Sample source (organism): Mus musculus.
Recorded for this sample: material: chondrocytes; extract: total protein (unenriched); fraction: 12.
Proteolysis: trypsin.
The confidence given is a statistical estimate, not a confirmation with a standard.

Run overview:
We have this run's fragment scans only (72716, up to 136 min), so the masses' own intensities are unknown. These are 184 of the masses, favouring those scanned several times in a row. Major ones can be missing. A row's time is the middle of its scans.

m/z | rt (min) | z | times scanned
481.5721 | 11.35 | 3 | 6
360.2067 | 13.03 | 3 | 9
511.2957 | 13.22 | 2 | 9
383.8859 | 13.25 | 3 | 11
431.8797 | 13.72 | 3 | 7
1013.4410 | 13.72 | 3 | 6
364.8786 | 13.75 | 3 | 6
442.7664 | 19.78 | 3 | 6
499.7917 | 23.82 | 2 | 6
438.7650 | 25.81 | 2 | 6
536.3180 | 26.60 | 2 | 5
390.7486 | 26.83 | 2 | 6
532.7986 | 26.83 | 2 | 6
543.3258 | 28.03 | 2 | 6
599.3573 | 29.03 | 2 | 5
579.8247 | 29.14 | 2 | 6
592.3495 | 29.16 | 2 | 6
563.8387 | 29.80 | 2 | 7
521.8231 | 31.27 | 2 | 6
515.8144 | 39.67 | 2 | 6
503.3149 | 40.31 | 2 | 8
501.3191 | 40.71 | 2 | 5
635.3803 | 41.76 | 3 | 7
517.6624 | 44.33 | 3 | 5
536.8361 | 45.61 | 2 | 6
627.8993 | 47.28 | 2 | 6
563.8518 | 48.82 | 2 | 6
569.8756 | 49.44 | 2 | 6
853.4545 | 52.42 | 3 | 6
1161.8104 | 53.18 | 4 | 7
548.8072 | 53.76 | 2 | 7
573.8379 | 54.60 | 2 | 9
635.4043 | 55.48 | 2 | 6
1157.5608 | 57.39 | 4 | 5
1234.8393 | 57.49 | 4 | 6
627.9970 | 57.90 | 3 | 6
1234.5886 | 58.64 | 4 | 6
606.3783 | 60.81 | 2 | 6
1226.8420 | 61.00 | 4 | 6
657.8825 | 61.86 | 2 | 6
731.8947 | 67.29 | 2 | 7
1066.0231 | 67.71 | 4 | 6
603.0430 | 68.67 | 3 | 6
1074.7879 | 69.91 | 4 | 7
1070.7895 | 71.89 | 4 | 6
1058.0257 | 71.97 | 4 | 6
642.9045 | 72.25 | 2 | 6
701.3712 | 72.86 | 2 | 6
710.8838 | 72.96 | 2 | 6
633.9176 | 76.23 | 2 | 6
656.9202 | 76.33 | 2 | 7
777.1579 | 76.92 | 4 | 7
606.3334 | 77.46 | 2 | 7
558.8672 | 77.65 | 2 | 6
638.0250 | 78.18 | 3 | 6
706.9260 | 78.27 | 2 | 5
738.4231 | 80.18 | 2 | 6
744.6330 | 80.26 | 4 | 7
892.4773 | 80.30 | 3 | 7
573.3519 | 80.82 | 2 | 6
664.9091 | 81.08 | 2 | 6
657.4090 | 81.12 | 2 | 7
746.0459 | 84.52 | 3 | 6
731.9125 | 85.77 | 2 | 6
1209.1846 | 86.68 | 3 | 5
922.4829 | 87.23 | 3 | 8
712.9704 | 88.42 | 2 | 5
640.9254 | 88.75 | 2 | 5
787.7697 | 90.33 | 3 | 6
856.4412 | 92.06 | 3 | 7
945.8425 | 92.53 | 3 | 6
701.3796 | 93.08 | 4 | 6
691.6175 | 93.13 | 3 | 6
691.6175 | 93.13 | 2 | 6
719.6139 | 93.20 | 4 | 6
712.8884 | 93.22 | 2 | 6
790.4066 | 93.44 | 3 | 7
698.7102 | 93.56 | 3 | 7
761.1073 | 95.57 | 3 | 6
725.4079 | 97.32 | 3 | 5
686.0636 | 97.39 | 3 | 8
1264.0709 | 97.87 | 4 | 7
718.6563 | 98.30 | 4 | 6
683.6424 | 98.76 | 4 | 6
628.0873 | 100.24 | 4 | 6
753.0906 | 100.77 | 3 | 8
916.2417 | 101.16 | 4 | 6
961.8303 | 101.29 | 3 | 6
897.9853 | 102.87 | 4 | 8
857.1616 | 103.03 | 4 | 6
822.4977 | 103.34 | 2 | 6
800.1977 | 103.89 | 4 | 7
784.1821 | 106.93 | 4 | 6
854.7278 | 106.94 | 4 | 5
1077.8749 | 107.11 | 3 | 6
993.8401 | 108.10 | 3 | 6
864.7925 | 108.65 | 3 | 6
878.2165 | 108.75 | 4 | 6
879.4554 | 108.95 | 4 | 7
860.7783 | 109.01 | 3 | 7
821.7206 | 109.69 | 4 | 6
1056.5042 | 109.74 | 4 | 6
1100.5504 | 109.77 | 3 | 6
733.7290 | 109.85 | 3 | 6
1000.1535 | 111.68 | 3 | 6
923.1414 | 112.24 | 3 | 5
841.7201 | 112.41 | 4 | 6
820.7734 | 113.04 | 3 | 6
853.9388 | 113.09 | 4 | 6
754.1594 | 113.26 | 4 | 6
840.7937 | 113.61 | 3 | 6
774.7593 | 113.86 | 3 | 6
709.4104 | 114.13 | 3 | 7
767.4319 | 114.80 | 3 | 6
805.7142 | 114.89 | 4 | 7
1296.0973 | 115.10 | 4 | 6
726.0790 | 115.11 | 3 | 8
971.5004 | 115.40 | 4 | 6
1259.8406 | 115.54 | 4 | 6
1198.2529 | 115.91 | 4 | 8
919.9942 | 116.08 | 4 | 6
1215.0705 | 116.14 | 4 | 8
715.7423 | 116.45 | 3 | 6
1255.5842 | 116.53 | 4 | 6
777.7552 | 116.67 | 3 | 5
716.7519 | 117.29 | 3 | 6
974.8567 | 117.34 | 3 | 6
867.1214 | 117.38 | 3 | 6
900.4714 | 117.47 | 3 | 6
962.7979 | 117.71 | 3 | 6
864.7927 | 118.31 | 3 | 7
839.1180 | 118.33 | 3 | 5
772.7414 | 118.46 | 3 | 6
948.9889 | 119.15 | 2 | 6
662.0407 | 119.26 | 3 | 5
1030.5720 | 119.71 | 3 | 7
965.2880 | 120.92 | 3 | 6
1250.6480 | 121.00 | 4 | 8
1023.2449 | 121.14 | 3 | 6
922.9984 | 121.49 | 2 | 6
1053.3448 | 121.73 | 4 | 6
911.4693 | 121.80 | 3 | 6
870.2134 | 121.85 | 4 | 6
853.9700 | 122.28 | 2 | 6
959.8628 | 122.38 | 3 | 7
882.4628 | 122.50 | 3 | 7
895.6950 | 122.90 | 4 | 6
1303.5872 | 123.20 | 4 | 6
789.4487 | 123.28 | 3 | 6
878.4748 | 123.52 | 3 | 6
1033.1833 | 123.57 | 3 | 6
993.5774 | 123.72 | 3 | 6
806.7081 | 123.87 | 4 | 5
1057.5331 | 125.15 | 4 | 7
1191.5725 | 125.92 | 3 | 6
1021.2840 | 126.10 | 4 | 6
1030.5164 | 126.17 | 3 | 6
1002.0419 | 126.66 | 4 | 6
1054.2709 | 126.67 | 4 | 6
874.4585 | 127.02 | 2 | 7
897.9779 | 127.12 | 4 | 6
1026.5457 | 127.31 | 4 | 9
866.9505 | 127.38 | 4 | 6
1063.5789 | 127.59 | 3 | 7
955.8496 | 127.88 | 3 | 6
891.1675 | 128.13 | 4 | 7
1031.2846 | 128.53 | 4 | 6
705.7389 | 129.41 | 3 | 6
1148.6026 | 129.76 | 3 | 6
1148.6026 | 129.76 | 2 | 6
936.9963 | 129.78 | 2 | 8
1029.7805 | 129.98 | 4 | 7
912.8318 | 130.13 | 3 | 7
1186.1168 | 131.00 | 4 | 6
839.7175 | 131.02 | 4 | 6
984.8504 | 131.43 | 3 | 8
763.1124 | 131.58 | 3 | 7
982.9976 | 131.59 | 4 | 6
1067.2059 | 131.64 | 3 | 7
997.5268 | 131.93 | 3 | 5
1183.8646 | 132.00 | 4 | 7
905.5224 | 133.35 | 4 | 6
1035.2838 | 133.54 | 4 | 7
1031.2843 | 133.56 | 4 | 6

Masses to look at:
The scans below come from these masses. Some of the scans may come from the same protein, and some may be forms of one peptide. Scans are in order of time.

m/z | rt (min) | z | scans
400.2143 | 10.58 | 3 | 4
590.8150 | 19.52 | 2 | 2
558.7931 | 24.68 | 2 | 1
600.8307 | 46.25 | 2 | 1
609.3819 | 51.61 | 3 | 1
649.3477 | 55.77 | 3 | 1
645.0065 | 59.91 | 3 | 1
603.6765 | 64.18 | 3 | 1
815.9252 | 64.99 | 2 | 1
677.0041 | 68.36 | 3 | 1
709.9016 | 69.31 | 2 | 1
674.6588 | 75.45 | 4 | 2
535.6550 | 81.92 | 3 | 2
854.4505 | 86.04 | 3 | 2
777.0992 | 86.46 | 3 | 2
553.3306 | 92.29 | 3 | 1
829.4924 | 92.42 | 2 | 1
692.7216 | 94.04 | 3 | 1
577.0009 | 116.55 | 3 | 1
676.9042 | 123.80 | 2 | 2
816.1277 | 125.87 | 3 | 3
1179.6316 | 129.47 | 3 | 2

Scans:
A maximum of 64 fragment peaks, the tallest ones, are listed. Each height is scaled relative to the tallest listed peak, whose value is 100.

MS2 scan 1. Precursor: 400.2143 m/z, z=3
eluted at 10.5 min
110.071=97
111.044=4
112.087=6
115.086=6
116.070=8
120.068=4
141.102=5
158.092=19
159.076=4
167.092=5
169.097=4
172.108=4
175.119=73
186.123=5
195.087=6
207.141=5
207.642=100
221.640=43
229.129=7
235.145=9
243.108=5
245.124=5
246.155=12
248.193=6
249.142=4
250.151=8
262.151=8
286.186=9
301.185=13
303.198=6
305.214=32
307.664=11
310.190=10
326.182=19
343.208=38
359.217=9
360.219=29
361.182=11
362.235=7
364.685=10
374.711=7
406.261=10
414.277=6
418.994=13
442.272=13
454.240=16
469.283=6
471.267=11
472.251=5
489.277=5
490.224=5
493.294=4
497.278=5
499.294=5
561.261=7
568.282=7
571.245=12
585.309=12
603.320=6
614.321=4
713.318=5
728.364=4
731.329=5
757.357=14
Annotated peaks: 175.12 y1 +R; 246.16 y2 +A; 343.21 y3 +P; 172.11 y3^2+; 471.27 y4 +Q; 585.31 y5 +N; 757.36 y7 +GN(deam); 442.27 b1 +(tmtpro)-H; 221.64 b1^2+; 499.29 b2 +G; 250.15 b2^2+; 614.32 b3 +N(deam); 307.66 b3^2+; 728.36 b4 +N; 364.69 b4^2+; 158.09 y1-NH3; 229.13 y2-NH3; 326.18 y3-NH3; 454.24 y4-NH3; 568.28 y5-NH3; 414.28 a1; 141.10 int. PA-CO; 169.10 int. PA; 243.11 int. NQ; 110.07 immonium H; 112.09 immonium R-NH3; 305.21 cleaved tag
Hits:
1. (tmtpro)-HGN(deam)NQPAR	0.99
Protein: Abl interactor 1 (Abi1, Q8CBW3)

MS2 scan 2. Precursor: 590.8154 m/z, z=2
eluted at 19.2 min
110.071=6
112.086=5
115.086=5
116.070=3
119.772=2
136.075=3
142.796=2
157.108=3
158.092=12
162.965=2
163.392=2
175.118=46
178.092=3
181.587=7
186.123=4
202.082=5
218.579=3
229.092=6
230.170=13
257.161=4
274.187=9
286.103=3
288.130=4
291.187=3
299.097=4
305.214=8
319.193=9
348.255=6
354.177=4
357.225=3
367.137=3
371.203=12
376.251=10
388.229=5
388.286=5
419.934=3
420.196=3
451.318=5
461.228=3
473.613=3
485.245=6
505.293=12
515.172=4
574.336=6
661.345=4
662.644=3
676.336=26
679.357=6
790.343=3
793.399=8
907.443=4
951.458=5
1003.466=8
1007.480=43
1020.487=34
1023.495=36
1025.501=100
Annotated peaks: 175.12 y1 +R; 274.19 y2 +V; 388.23 y3 +N; 676.34 y6 +SSN; 376.25 b1 +(tmtpro)-A; 505.29 b2 +E; 679.36 b4 +SS; 793.40 b5 +N; 907.44 b6 +N; 157.11 y1-H2O; 158.09 y1-NH3; 257.16 y2-NH3; 371.20 y3-NH3; 485.25 y4-NH3; 661.35 b4-H2O; 348.26 a1; 112.09 immonium R-NH3; 305.21 cleaved tag
Hits:
1. (tmtpro)-AESSNNVR	0.99
Protein: Immunoglobulin superfamily member 3 (Igsf3, Q6ZQA6)

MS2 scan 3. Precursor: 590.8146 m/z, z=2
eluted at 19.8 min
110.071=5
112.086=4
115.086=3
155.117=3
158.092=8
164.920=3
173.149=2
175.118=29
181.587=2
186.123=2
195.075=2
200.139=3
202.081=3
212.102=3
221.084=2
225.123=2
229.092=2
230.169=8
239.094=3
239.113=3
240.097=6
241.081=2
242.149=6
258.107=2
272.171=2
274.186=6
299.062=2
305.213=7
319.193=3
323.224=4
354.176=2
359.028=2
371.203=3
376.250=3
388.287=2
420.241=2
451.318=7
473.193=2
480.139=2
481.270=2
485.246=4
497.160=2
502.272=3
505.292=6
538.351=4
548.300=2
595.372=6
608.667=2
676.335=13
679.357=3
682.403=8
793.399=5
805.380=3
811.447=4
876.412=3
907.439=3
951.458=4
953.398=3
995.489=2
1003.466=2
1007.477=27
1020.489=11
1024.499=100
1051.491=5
The same precursor as scan 2. Shared peaks include scan 2's b1, b2, b4, b5, b6, y1, y2 and y6.
Annotated peaks: 175.12 y1 +R; 274.19 y2 +V; 502.27 y4 +NN; 676.34 y6 +SS; 805.38 y7 +E; 376.25 b1 +(tmtpro)-A; 505.29 b2 +E; 679.36 b4 +SS; 793.40 b5 +N; 907.44 b6 +N; 158.09 y1-NH3; 371.20 y3-NH3; 485.25 y4-NH3; 112.09 immonium R-NH3; 305.21 cleaved tag
Hits:
1. (tmtpro)-AESSNNVR	0.99
Protein: Immunoglobulin superfamily member 3 (Igsf3, Q6ZQA6)

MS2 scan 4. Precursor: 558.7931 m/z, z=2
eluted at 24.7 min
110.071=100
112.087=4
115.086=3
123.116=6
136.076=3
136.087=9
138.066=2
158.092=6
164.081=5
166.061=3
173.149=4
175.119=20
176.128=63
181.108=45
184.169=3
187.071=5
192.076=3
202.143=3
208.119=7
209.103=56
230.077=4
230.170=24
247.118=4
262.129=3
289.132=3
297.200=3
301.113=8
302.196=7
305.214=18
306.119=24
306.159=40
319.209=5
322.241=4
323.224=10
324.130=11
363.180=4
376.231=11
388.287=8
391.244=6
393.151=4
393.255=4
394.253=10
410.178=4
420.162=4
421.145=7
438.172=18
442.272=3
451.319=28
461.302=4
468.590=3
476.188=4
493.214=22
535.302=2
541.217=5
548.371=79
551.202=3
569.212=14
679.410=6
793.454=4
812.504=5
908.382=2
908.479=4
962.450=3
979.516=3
Annotated peaks: 451.32 y1 +K(tmtpro); 548.37 y2 +P; 679.41 y3 +M; 793.45 y4 +N; 908.48 y5 +D; 979.52 y6 +A; 209.10 b2 +HA; 324.13 b3 +D; 438.17 b4 +N; 569.21 b5 +M; 306.12 b3-H2O; 420.16 b4-H2O; 421.15 b4-NH3; 551.20 b5-H2O; 181.11 a2; 410.18 a4; 541.22 a5; 187.07 int. AD; 230.08 int. DN; 301.11 int. ADN; 110.07 immonium H; 305.21 cleaved tag
Hits:
1. HADNMPK(tmtpro)	0.99
Protein: Nck-associated protein 1 (Nckap1, P28660)

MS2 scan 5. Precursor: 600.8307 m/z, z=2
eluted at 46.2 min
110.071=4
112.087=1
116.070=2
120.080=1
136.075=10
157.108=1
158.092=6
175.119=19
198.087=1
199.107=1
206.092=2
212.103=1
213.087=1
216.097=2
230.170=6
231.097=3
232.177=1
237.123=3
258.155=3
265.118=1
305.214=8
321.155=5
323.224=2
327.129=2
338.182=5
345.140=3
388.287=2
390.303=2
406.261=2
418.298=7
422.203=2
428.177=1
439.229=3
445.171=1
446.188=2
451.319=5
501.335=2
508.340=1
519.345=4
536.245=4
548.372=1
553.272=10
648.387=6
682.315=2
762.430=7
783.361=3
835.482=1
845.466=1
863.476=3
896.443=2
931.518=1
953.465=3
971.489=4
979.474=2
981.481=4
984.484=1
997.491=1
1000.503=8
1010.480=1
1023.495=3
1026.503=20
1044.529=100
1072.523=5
Annotated peaks: 175.12 y1 +R; 338.18 y2 +Y; 439.23 y3 +T; 553.27 y4 +N; 682.32 y5 +E; 783.36 y6 +T; 418.30 b1 +(tmtpro)-L; 519.35 b2 +T; 648.39 b3 +E; 762.43 b4 +N; 863.48 b5 +T; 157.11 y1-H2O; 158.09 y1-NH3; 321.16 y2-NH3; 422.20 y3-NH3; 536.25 y4-NH3; 501.34 b2-H2O; 845.47 b5-H2O; 390.30 a1; 835.48 a5; 327.13 int. TEN-H2O; 345.14 int. TEN; 446.19 int. TENT; 112.09 immonium R-NH3; 136.08 immonium Y; 305.21 cleaved tag
Hits:
1. (tmtpro)-LTENTYR	0.99
Protein: BAR/IMD domain-containing adapter protein 2-like 1 (Baiap2l1, Q9DBJ3)

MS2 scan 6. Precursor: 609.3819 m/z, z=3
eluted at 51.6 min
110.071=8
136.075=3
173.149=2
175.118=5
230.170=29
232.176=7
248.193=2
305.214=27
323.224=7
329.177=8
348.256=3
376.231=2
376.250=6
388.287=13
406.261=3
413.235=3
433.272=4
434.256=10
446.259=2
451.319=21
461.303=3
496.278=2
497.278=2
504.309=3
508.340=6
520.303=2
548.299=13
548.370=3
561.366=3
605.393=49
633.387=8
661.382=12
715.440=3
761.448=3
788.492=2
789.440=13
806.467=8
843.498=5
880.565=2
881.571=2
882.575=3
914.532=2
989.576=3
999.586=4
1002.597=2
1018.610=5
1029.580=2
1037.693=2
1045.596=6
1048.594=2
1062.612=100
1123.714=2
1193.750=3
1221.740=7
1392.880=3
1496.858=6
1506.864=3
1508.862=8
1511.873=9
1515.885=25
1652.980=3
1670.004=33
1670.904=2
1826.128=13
Annotated peaks: 451.32 y1 +K(tmtpro); 508.34 y2 +G; 605.39 y3 +P; 1037.69 y4 +K(tmtpro); 1392.88 y7 +NIQ; 434.26 b1 +(tmtpro)-E; 548.30 b2 +N; 661.38 b3 +I; 789.44 b4 +Q; 1221.74 b5 +K(tmtpro); 406.26 a1; 520.30 a2; 633.39 a3; 761.45 a4; 1193.75 a5; 1826.13 p; 715.44 int. QK(tmtpro)PG; 788.49 int. NIQK(tmtpro); 305.21 cleaved tag
Hits:
1. (tmtpro)-ENIQK(tmtpro)PGK(tmtpro)	0.99
Protein: Galectin-8 (Lgals8, Q9JL15)

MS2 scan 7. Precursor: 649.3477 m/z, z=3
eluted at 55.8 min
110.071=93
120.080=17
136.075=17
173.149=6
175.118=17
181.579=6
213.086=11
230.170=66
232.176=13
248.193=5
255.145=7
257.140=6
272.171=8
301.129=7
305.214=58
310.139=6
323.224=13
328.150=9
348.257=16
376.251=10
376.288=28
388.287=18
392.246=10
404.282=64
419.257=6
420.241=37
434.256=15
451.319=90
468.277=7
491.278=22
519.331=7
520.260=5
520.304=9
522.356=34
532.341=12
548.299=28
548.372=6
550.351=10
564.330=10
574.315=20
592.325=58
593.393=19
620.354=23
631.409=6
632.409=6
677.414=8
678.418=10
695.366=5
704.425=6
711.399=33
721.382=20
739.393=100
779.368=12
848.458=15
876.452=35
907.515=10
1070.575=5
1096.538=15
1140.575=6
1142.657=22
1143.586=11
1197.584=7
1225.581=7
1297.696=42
Annotated peaks: 451.32 y1 +K(tmtpro); 522.36 y2 +A; 593.39 y3 +A; 907.52 y6 +GEQ; 1070.58 y7 +Y; 420.24 b1 +(tmtpro)-D; 491.28 b2 +A; 592.33 b3 +T; 739.39 b4 +F; 876.45 b5 +H; 520.26 b6^2+ +Y; 1096.54 b7 +G; 1225.58 b8 +E; 704.43 y4-NH3; 574.32 b3-H2O; 721.38 b4-H2O; 392.25 a1; 564.33 a3; 711.40 a4; 848.46 a5; 1197.58 a8; 301.13 int. HY; 110.07 immonium H; 120.08 immonium F; 136.08 immonium Y; 305.21 cleaved tag
Hits:
1. (tmtpro)-DATFHYGEQAAK(tmtpro)	0.99
Protein: Immunoglobulin superfamily member 3 (Igsf3, Q6ZQA6)

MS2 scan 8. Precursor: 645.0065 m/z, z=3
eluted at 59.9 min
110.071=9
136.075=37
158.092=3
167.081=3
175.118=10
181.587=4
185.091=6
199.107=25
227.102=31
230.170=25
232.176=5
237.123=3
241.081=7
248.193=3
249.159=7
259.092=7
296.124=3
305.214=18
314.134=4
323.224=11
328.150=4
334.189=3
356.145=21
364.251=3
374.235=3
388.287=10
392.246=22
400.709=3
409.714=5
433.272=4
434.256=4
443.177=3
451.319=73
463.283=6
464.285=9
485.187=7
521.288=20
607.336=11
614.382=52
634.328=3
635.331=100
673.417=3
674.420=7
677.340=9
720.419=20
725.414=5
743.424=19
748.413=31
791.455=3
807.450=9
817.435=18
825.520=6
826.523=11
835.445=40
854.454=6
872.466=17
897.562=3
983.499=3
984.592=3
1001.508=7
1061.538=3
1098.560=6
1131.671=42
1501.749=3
Annotated peaks: 451.32 y1 +K(tmtpro); 614.38 y2 +Y; 743.42 y3 +E; 872.47 y4 +E; 1001.51 y5 +E; 1098.56 y6 +P; 392.25 b1 +(tmtpro)-S; 521.29 b2 +E; 635.33 b3 +N; 748.41 b4 +I; 835.45 b5 +S; 1061.54 b7 +PE; 725.41 y3-H2O; 854.45 y4-H2O; 983.50 y5-H2O; 817.44 b5-H2O; 364.25 a1; 607.34 a3; 720.42 a4; 807.45 a5; 167.08 int. SP-H2O; 185.09 int. SP; 199.11 int. PE-CO; 227.10 int. PE; 241.08 int. EE-H2O; 259.09 int. EE; 296.12 int. SPE-H2O; 314.13 int. SPE; 356.15 int. PEE; 443.18 int. SPEE; 485.19 int. PEEE; 136.08 immonium Y; 305.21 cleaved tag
Hits:
1. (tmtpro)-SENISPEEEYK(tmtpro)	0.99
Protein: Nck-associated protein 1 (Nckap1, P28660)

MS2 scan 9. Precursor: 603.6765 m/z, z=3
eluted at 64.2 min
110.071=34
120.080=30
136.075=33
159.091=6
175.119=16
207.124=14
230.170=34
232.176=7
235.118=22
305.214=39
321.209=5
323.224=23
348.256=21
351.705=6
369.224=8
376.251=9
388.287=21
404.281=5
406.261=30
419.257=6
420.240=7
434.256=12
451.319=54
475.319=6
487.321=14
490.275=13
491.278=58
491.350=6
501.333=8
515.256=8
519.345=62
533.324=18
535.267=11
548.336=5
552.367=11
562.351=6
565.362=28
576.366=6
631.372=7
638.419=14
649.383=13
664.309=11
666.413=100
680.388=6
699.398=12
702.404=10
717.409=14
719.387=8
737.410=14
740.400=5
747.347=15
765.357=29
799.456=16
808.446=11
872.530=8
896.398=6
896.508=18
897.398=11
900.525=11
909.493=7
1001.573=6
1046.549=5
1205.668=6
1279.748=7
Annotated peaks: 451.32 y1 +K(tmtpro); 565.36 y2 +N; 680.39 y3 +N(deam); 737.41 y4 +G; 808.45 y5 +A; 909.49 y6 +T; 1046.55 y7 +H; 406.26 b1 +(tmtpro)-T; 519.35 b2 +I; 666.41 b3 +F; 900.53 b5 +PH; 1001.57 b6 +T; 548.34 y2-NH3; 501.33 b2-H2O; 491.35 a2; 638.42 a3; 872.53 a5; 207.12 int. PH-CO; 235.12 int. PH; 110.07 immonium H; 120.08 immonium F; 305.21 cleaved tag
Hits:
1. (tmtpro)-TIFPHTAGN(deam)NK(tmtpro)	0.98
Protein: BAR/IMD domain-containing adapter protein 2-like 1 (Baiap2l1, Q9DBJ3)

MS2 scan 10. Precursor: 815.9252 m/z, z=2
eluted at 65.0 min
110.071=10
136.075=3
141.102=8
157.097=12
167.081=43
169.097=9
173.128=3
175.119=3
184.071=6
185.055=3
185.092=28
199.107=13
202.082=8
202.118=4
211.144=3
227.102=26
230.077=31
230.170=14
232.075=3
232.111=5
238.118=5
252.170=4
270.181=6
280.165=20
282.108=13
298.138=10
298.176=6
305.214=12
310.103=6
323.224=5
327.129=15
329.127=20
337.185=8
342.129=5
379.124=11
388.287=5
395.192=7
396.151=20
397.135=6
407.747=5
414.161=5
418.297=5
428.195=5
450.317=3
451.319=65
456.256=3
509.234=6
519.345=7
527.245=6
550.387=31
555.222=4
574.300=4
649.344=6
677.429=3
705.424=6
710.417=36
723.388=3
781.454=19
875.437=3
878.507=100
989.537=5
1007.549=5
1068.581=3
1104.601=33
Annotated peaks: 451.32 y1 +K(tmtpro); 550.39 y2 +V; 710.42 y3 +C(cam); 781.45 y4 +A; 878.51 y5 +P; 1007.55 y6 +E; 1104.60 y7 +P; 230.08 b2 +ND; 327.13 b3 +P; 414.16 b4 +S; 527.25 b5 +L; 989.54 y6-H2O; 310.10 b3-NH3; 396.15 b4-H2O; 397.14 b4-NH3; 509.23 b5-H2O; 202.08 a2; 141.10 int. PA-CO; 157.10 int. PS-CO; 167.08 int. PS-H2O; 169.10 int. PA; 185.09 int. PS; 199.11 int. PE-CO; 211.14 int. LP; 227.10 int. PE; 232.08 int. AC(cam); 280.17 int. PSL-H2O; 298.14 int. EPA; 298.18 int. PSL; 329.13 int. PAC(cam); 395.19 int. PEPA; 428.20 int. PAC(cam)V; 555.22 int. PEPAC(cam); 305.21 cleaved tag
Hits:
1. NDPSLPEPAC(cam)VK(tmtpro)	0.99
Protein: Asparagine--tRNA ligase, cytoplasmic (Nars1, Q8BP47)

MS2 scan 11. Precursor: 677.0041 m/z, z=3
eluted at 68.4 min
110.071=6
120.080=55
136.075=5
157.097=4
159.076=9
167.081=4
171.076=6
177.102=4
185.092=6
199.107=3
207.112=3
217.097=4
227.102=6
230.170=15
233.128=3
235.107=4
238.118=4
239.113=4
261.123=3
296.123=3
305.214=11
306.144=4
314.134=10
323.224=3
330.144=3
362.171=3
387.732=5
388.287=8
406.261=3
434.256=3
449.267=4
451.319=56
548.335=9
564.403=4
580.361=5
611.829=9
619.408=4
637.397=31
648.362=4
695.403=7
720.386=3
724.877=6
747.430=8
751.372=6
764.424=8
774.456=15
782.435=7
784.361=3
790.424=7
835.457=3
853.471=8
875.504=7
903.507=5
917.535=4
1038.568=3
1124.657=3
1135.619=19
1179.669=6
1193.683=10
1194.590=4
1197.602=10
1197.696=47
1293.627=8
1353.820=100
Annotated peaks: 451.32 y1 +K(tmtpro); 637.40 y2 +W; 774.46 y3 +H; 387.73 y3^2+; 875.50 y4 +T; 1038.57 y5 +Y; 1135.62 y6 +P; 611.83 y7^2+ +S; 724.88 y9^2+ +PE; 159.08 b2 +TG; 306.14 b3 +F; 296.12 int. SPE-H2O; 314.13 int. SPE; 362.17 int. PYT; 110.07 immonium H; 120.08 immonium F; 136.08 immonium Y; 305.21 cleaved tag
Hits:
1. TGFSTSPESPYTHWK(tmtpro)	0.99
Protein: Protein arginine N-methyltransferase 1 (Prmt1, Q9JIF0)

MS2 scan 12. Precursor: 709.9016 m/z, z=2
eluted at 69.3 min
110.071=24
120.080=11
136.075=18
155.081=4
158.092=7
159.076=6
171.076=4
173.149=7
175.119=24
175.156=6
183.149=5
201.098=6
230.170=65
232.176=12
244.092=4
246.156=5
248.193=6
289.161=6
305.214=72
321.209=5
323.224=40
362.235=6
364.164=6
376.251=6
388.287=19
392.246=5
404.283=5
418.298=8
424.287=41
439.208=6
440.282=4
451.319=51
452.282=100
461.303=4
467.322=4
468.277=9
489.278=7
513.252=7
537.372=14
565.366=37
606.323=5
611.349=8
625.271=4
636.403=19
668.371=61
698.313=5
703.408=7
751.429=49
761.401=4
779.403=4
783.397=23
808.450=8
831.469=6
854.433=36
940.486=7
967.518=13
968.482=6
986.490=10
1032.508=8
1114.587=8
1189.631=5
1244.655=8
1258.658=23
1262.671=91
Annotated peaks: 451.32 y1 +K(tmtpro); 611.35 y2 +C(cam); 668.37 y3 +G; 783.40 y4 +D; 854.43 y5 +A; 967.52 y6 +I; 452.28 b1 +(tmtpro)-F; 565.37 b2 +I; 636.40 b3 +A; 751.43 b4 +D; 808.45 b5 +G; 968.48 b6 +C(cam); 424.29 a1; 537.37 a2; 940.49 a6; 244.09 int. ADG; 120.08 immonium F; 305.21 cleaved tag
Hits:
1. (tmtpro)-FIADGC(cam)K(tmtpro)	0.99
Protein: BAR/IMD domain-containing adapter protein 2-like 1 (Baiap2l1, Q9DBJ3)

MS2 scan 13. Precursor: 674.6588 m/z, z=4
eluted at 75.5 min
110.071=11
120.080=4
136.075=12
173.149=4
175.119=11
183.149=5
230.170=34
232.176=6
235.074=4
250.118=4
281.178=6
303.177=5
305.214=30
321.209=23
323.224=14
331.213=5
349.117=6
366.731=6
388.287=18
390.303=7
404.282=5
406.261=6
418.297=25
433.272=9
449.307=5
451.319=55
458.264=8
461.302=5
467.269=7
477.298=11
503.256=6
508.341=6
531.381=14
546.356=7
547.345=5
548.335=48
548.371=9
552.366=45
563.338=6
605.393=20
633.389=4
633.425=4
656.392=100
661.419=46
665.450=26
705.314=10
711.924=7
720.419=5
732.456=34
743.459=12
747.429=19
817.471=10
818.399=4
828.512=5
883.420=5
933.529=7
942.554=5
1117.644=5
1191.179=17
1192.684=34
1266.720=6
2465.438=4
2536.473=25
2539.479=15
Annotated peaks: 451.32 y1 +K(tmtpro); 547.35 b4^2+; 711.92 b7^2+ +TLD; 120.08 immonium F; 305.21 cleaved tag
Hits:
1. (tmtpro)-K(tmtpro)LNETLDENFK(tmtpro)K(tmtpro)	0.90
Protein: BAR/IMD domain-containing adapter protein 2-like 1 (Baiap2l1, Q9DBJ3)
Apparently also in the isolation window: (tmtpro)-QISNLQQSISDAEQR, 3+, precursor 674.36. Ions: 175.12 y1; 303.18 y2; 503.26 y4; 546.36 b2; 633.39 b3; 705.31 y6; 747.43 b4; 818.40 y7

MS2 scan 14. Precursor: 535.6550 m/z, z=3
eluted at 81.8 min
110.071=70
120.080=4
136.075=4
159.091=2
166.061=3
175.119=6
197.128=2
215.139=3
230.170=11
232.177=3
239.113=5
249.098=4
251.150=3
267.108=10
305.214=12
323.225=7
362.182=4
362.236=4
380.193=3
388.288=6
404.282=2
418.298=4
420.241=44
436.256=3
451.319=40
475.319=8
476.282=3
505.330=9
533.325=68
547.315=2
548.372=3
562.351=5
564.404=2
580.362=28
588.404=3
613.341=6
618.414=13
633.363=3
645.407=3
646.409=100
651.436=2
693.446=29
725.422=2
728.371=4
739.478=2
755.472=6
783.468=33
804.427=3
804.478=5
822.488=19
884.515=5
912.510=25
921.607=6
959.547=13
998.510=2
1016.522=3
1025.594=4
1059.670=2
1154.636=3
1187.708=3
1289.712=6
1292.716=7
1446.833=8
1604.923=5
Annotated peaks: 451.32 y1 +K(tmtpro); 580.36 y2 +E; 693.45 y3 +L; 822.49 y4 +E; 959.55 y5 +H; 420.24 b1 +(tmtpro)-D; 533.33 b2 +I; 646.41 b3 +I; 783.47 b4 +H; 912.51 b5 +E; 1025.59 b6 +L; 1154.64 b7 +E; 562.35 y2-H2O; 804.48 y4-H2O; 505.33 a2; 618.41 a3; 755.47 a4; 884.52 a5; 239.11 int. HE-CO; 249.10 int. HE-H2O; 251.15 int. IH; 267.11 int. HE; 362.18 int. IHE-H2O; 380.19 int. IHE; 110.07 immonium H; 305.21 cleaved tag
Hits:
1. (tmtpro)-DIIHELEK(tmtpro)	0.99
Protein: BAR/IMD domain-containing adapter protein 2-like 1 (Baiap2l1, Q9DBJ3)

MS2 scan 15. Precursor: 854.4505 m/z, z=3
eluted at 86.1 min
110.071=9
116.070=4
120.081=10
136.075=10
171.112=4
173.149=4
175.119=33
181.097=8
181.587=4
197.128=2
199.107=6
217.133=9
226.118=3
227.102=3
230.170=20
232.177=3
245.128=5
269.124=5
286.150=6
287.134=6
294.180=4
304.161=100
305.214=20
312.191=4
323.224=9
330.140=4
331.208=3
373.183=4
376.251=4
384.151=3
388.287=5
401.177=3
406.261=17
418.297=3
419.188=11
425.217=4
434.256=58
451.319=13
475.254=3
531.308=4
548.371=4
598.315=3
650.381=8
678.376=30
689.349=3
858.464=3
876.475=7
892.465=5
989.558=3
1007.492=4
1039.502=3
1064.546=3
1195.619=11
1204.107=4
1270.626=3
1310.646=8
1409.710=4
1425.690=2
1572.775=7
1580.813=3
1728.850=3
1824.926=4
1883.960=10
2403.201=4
Annotated peaks: 175.12 y1 +R; 304.16 y2 +E; 419.19 y3 +N(deam); 1195.62 y7; 598.32 y7^2+; 1310.65 y8 +D; 1409.71 y9 +V; 1572.78 y10 +Y; 1883.96 y13 +PTI; 1064.55 y15^2+ +PF; 434.26 b1 +(tmtpro)-E; 531.31 b2 +P; 678.38 b3 +F; 876.48 b5 +PT; 989.56 b6 +I; 286.15 y2-H2O; 287.13 y2-NH3; 401.18 y3-H2O; 858.46 b5-H2O; 406.26 a1; 650.38 a3; 171.11 int. PT-CO; 181.10 int. PT-H2O; 199.11 int. PT; 217.13 int. PF-CO; 245.13 int. PF; 294.18 int. PTI-H2O; 312.19 int. PTI; 475.25 int. PTIY; 689.35 int. PTIYVD; 120.08 immonium F; 136.08 immonium Y; 305.21 cleaved tag
Hits:
1. (tmtpro)-EPFPTIYVDSQK(tmtpro)EN(deam)ER	0.99
Protein: Asparagine--tRNA ligase, cytoplasmic (Nars1, Q8BP47)

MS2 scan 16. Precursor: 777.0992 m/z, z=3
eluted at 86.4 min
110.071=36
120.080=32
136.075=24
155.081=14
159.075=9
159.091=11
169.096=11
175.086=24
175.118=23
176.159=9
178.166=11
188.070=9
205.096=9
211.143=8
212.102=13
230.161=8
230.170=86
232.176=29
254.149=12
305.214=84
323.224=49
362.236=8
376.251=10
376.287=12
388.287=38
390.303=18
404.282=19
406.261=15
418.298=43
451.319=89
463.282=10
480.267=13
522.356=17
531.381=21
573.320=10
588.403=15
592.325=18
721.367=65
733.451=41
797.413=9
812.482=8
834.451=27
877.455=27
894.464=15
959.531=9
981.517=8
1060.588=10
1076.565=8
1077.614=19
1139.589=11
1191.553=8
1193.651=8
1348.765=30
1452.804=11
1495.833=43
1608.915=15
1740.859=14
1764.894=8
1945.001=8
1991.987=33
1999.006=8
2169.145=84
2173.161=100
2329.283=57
Annotated peaks: 451.32 y1 +K(tmtpro); 522.36 y2 +A; 733.45 y4 +PN; 1077.61 y7 +GMR; 1348.77 y10 +GTI; 1495.83 y11 +F; 1608.92 y12 +I; 406.26 b1 +(tmtpro)-T; 463.28 b2 +G; 592.33 b3 +E; 721.37 b4 +E; 834.45 b5 +I; 981.52 b6 +F; 1139.59 b8 +GT; 1060.59 y7-NH3; 2329.28 p; 120.08 immonium F; 305.21 cleaved tag
Hits:
1. (tmtpro)-TGEEIFGTIGMRPNAK(tmtpro)	0.99
Protein: Protein arginine N-methyltransferase 1 (Prmt1, Q9JIF0)

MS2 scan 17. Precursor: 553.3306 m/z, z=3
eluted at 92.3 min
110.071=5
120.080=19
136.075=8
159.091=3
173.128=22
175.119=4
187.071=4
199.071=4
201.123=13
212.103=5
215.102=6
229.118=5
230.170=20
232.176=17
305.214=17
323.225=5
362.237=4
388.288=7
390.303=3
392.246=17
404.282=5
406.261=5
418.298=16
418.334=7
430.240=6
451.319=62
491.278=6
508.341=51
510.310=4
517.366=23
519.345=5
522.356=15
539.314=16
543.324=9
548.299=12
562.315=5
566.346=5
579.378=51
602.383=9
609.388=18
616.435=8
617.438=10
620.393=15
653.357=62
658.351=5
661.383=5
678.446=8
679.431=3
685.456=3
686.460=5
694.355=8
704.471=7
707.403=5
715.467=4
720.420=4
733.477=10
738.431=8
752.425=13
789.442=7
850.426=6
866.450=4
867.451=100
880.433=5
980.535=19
Annotated peaks: 451.32 y1 +K(tmtpro); 508.34 y2 +G; 579.38 y3 +A; 678.45 y4 +V; 392.25 b1 +(tmtpro)-S; 539.31 b2 +F; 653.36 b3 +N; 752.43 b4 +V; 867.45 b5 +D; 980.54 b6 +L; 850.43 b5-NH3; 201.12 int. DL-CO; 215.10 int. VD; 229.12 int. DL; 120.08 immonium F; 305.21 cleaved tag
Hits:
1. (tmtpro)-SFNVDLVAGK(tmtpro)	0.99
Protein: Galectin-8 (Lgals8, Q9JL15)

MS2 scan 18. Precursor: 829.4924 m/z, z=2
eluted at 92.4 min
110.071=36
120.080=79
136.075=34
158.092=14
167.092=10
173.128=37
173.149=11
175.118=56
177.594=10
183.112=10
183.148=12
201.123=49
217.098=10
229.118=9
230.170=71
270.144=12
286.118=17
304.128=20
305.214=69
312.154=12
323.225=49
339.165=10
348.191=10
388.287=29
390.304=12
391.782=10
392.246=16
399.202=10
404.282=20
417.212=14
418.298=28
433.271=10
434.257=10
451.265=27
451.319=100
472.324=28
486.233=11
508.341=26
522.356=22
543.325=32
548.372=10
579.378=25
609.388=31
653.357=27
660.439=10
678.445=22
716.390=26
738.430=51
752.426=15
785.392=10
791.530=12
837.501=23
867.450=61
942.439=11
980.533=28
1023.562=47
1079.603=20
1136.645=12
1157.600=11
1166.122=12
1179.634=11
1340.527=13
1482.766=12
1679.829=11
The same neutral mass as scan 17, at another charge and at about the same time. The peaks in common include that scan's b3, b4, b5, b6, y1, y2, y3 and y4.
Annotated peaks: 451.32 y1 +K(tmtpro); 508.34 y2 +G; 579.38 y3 +A; 678.45 y4 +V; 791.53 y5 +L; 392.25 b1 +(tmtpro)-S; 653.36 b3 +FN; 752.43 b4 +V; 867.45 b5 +D; 980.53 b6 +L; 1079.60 b7 +V; 660.44 y4-H2O; 120.08 immonium F; 305.21 cleaved tag
Hits:
1. (tmtpro)-SFNVDLVAGK(tmtpro)	0.99
Protein: Galectin-8 (Lgals8, Q9JL15)

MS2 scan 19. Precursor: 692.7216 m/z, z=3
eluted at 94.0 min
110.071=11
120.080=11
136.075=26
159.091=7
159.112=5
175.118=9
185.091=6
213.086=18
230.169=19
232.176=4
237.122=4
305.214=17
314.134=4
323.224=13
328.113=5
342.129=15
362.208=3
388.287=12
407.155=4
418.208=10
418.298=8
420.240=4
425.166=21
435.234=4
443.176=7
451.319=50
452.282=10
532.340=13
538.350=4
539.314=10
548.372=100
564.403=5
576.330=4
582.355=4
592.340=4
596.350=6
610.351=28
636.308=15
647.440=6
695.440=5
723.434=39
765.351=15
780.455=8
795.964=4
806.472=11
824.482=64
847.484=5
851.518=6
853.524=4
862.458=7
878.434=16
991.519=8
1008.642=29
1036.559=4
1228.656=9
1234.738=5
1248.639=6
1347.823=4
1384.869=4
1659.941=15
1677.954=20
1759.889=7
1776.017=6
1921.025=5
Annotated peaks: no ion series assigned
Hits: none found

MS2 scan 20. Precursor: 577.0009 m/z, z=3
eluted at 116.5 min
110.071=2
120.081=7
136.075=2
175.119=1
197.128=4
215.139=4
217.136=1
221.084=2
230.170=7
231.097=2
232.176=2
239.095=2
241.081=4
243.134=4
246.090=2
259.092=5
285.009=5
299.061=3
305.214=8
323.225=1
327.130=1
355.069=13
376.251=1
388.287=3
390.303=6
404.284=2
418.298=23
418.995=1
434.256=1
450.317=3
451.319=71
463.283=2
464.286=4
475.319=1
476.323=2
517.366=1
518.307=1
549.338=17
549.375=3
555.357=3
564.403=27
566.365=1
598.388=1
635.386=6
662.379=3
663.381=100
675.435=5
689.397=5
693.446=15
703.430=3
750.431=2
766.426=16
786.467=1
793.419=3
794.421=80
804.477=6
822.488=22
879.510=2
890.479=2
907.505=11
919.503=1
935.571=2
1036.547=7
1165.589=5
Annotated peaks: 451.32 y1 +K(tmtpro); 564.40 y2 +I; 693.45 y3 +E; 822.49 y4 +E; 935.57 y5 +I; 418.30 b1 +(tmtpro)-I; 549.34 b2 +M; 663.38 b3 +N; 794.42 b4 +M; 907.51 b5 +I; 1036.55 b6 +E; 1165.59 b7 +E; 675.44 y3-H2O; 804.48 y4-H2O; 890.48 b5-NH3; 390.30 a1; 635.39 a3; 766.43 a4; 879.51 a5; 215.14 int. IE-CO; 231.10 int. EE-CO; 241.08 int. EE-H2O; 243.13 int. IE; 246.09 int. MN; 259.09 int. EE; 305.21 cleaved tag
Hits:
1. (tmtpro)-IMNMIEEIK(tmtpro)	0.99
Protein: BAR/IMD domain-containing adapter protein 2-like 1 (Baiap2l1, Q9DBJ3)

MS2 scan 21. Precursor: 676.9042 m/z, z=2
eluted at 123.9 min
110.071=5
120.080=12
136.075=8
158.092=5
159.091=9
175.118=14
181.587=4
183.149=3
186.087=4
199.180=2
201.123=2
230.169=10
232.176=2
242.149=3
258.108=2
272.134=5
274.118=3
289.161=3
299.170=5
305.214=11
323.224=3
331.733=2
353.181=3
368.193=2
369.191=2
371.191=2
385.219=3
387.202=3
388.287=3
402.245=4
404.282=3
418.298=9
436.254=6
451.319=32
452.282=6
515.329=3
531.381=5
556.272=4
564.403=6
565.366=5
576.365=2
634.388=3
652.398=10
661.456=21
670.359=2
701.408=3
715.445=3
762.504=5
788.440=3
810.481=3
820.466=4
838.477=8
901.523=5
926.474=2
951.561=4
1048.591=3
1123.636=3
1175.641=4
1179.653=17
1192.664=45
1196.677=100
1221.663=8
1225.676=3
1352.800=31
Annotated peaks: 175.12 y1 +R; 289.16 y2 +N; 402.25 y3 +L; 515.33 y4 +I; 701.41 y5 +W; 788.44 y6 +S; 901.52 y7 +L; 452.28 b1 +(tmtpro)-F; 565.37 b2 +L; 652.40 b3 +S; 838.48 b4 +W; 951.56 b5 +I; 158.09 y1-NH3; 272.13 y2-NH3; 385.22 y3-NH3; 634.39 b3-H2O; 820.47 b4-H2O; 810.48 a4; 1352.80 p; 369.19 int. LSW-H2O; 387.20 int. LSW; 120.08 immonium F; 159.09 immonium W; 305.21 cleaved tag
Hits:
1. (tmtpro)-FLSWILNR	0.99
Protein: Asparagine--tRNA ligase, cytoplasmic (Nars1, Q8BP47)

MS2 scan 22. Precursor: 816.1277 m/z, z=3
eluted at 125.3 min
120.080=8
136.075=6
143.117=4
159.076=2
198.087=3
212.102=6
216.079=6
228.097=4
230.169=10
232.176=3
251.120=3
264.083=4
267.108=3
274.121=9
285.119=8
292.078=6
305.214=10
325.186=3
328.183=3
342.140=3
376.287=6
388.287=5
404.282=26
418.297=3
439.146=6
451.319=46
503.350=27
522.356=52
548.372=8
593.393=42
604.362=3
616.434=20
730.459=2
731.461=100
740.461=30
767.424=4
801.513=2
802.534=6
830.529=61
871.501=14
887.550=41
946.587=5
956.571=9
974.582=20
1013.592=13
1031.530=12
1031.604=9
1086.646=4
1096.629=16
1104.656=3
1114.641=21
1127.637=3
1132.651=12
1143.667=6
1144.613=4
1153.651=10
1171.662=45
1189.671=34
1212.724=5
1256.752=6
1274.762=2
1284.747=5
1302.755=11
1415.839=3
Annotated peaks: 451.32 y1 +K(tmtpro); 522.36 y2 +A; 593.39 y3 +A; 740.46 y4 +F; 871.50 y5 +M; 1031.53 y6 +C(cam); 1144.61 y7 +L; 404.28 b1 +(tmtpro)-V; 503.35 b2 +V; 616.43 b3 +L; 731.46 b4 +D; 830.53 b5 +V; 887.55 b6 +G; 974.58 b7 +S; 1031.60 b8 +G; 1132.65 b9 +T; 1189.67 b10 +G; 1302.76 b11 +I; 1415.84 b12 +L; 956.57 b7-H2O; 1013.59 b8-H2O; 1114.64 b9-H2O; 1171.66 b10-H2O; 1284.75 b11-H2O; 376.29 a1; 802.53 a5; 946.59 a7; 1104.66 a9; 1274.76 a11; 159.08 int. GT; 264.08 int. C(cam)M-CO; 274.12 int. LC(cam); 292.08 int. C(cam)M; 328.18 int. VLD; 439.15 int. C(cam)MF; 120.08 immonium F; 305.21 cleaved tag
Hits:
1. (tmtpro)-VVLDVGSGTGILC(cam)MFAAK(tmtpro)	0.99
Protein: Protein arginine N-methyltransferase 1 (Prmt1, Q9JIF0)

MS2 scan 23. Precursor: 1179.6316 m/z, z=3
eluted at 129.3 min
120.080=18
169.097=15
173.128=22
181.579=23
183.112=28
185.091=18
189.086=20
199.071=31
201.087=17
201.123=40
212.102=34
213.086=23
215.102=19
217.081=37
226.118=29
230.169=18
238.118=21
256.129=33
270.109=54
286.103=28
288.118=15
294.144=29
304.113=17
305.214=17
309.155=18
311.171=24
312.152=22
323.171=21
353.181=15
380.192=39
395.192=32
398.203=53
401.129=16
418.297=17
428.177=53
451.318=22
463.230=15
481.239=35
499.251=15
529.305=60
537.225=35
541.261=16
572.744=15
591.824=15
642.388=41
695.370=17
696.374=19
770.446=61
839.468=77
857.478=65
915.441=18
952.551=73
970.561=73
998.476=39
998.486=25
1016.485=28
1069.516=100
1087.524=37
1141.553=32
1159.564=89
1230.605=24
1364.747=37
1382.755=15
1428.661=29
Annotated peaks: 529.31 b2 +(tmtpro)-SH; 642.39 b3 +I; 770.45 b4 +Q; 857.48 b5 +S; 970.56 b6 +L; 591.82 b8^2+ +PD; 1382.76 b10 +LS; 217.08 y2-H2O; 304.11 y3-H2O; 839.47 b5-H2O; 952.55 b6-H2O; 1364.75 b10-H2O; 238.12 int. PSA-H2O; 256.13 int. PSA; 311.17 int. PNV; 428.18 int. PSAGD; 541.26 int. PSAGDL; 120.08 immonium F; 305.21 cleaved tag
Hits:
1. (tmtpro)-SHIQSLPDLSLLPNVTGGLAPLPSAGDLFSTD	0.60
Protein: Regulation of nuclear pre-mRNA domain-containing protein 1B (Rprd1b, Q9CSU0), if the peptide is right

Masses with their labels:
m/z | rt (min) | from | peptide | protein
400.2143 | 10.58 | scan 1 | (tmtpro)-HGN(deam)NQPAR | Abi1
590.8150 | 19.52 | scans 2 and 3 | (tmtpro)-AESSNNVR | Igsf3
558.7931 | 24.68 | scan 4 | HADNMPK(tmtpro) | Nckap1
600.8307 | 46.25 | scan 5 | (tmtpro)-LTENTYR | Baiap2l1
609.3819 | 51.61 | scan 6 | (tmtpro)-ENIQK(tmtpro)PGK(tmtpro) | Lgals8
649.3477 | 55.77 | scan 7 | (tmtpro)-DATFHYGEQAAK(tmtpro) | Igsf3
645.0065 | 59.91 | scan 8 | (tmtpro)-SENISPEEEYK(tmtpro) | Nckap1
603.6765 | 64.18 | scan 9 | (tmtpro)-TIFPHTAGN(deam)NK(tmtpro) | Baiap2l1
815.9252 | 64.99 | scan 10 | NDPSLPEPAC(cam)VK(tmtpro) | Nars1
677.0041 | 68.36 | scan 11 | TGFSTSPESPYTHWK(tmtpro) | Prmt1
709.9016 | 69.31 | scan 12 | (tmtpro)-FIADGC(cam)K(tmtpro) | Baiap2l1
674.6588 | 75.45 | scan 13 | (tmtpro)-K(tmtpro)LNETLDENFK(tmtpro)K(tmtpro) | Baiap2l1
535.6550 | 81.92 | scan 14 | (tmtpro)-DIIHELEK(tmtpro) | Baiap2l1
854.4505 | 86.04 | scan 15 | (tmtpro)-EPFPTIYVDSQK(tmtpro)EN(deam)ER | Nars1
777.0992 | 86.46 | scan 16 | (tmtpro)-TGEEIFGTIGMRPNAK(tmtpro) | Prmt1
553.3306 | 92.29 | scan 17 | (tmtpro)-SFNVDLVAGK(tmtpro) | Lgals8
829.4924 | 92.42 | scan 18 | (tmtpro)-SFNVDLVAGK(tmtpro) | Lgals8
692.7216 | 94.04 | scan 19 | unknown | -
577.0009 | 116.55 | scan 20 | (tmtpro)-IMNMIEEIK(tmtpro) | Baiap2l1
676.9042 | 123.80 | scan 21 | (tmtpro)-FLSWILNR | Nars1
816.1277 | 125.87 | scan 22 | (tmtpro)-VVLDVGSGTGILC(cam)MFAAK(tmtpro) | Prmt1
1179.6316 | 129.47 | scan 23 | (tmtpro)-SHIQSLPDLSLLPNVTGGLAPLPSAGDLFSTD (uncertain) | Rprd1b, if the peptide is right

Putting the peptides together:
- Scans 2, 3 and 7: 2 peptides of Immunoglobulin superfamily member 3 (Igsf3, Q6ZQA6). These scans cover residues 622-629 and 873-884 of its 1194 residues.
- Scans 4 and 8: 2 peptides of Nck-associated protein 1 (Nckap1, P28660). These scans cover residues 388-394 and 984-994 of its 1128 residues.
- Scans 5, 9, 12, 13, 14 and 20: 6 peptides of BAR/IMD domain-containing adapter protein 2-like 1 (Baiap2l1, Q9DBJ3). These scans cover residues 11-17, 84-95, 99-106, 177-183, 239-247 and 347-357 of its 514 residues.
- Scans 6, 17 and 18: 2 peptides of Galectin-8 (Lgals8, Q9JL15). These scans cover residues 172-179 and 212-221 of its 316 residues.
- Scans 10, 15 and 21: 3 peptides of Asparagine--tRNA ligase, cytoplasmic (Nars1, Q8BP47). These scans cover residues 50-65, 116-127 and 534-541 of its 559 residues.
- Scans 11, 16 and 22: 3 peptides of Protein arginine N-methyltransferase 1 (Prmt1, Q9JIF0). These scans cover residues 91-108, 299-313 and 327-342 of its 371 residues.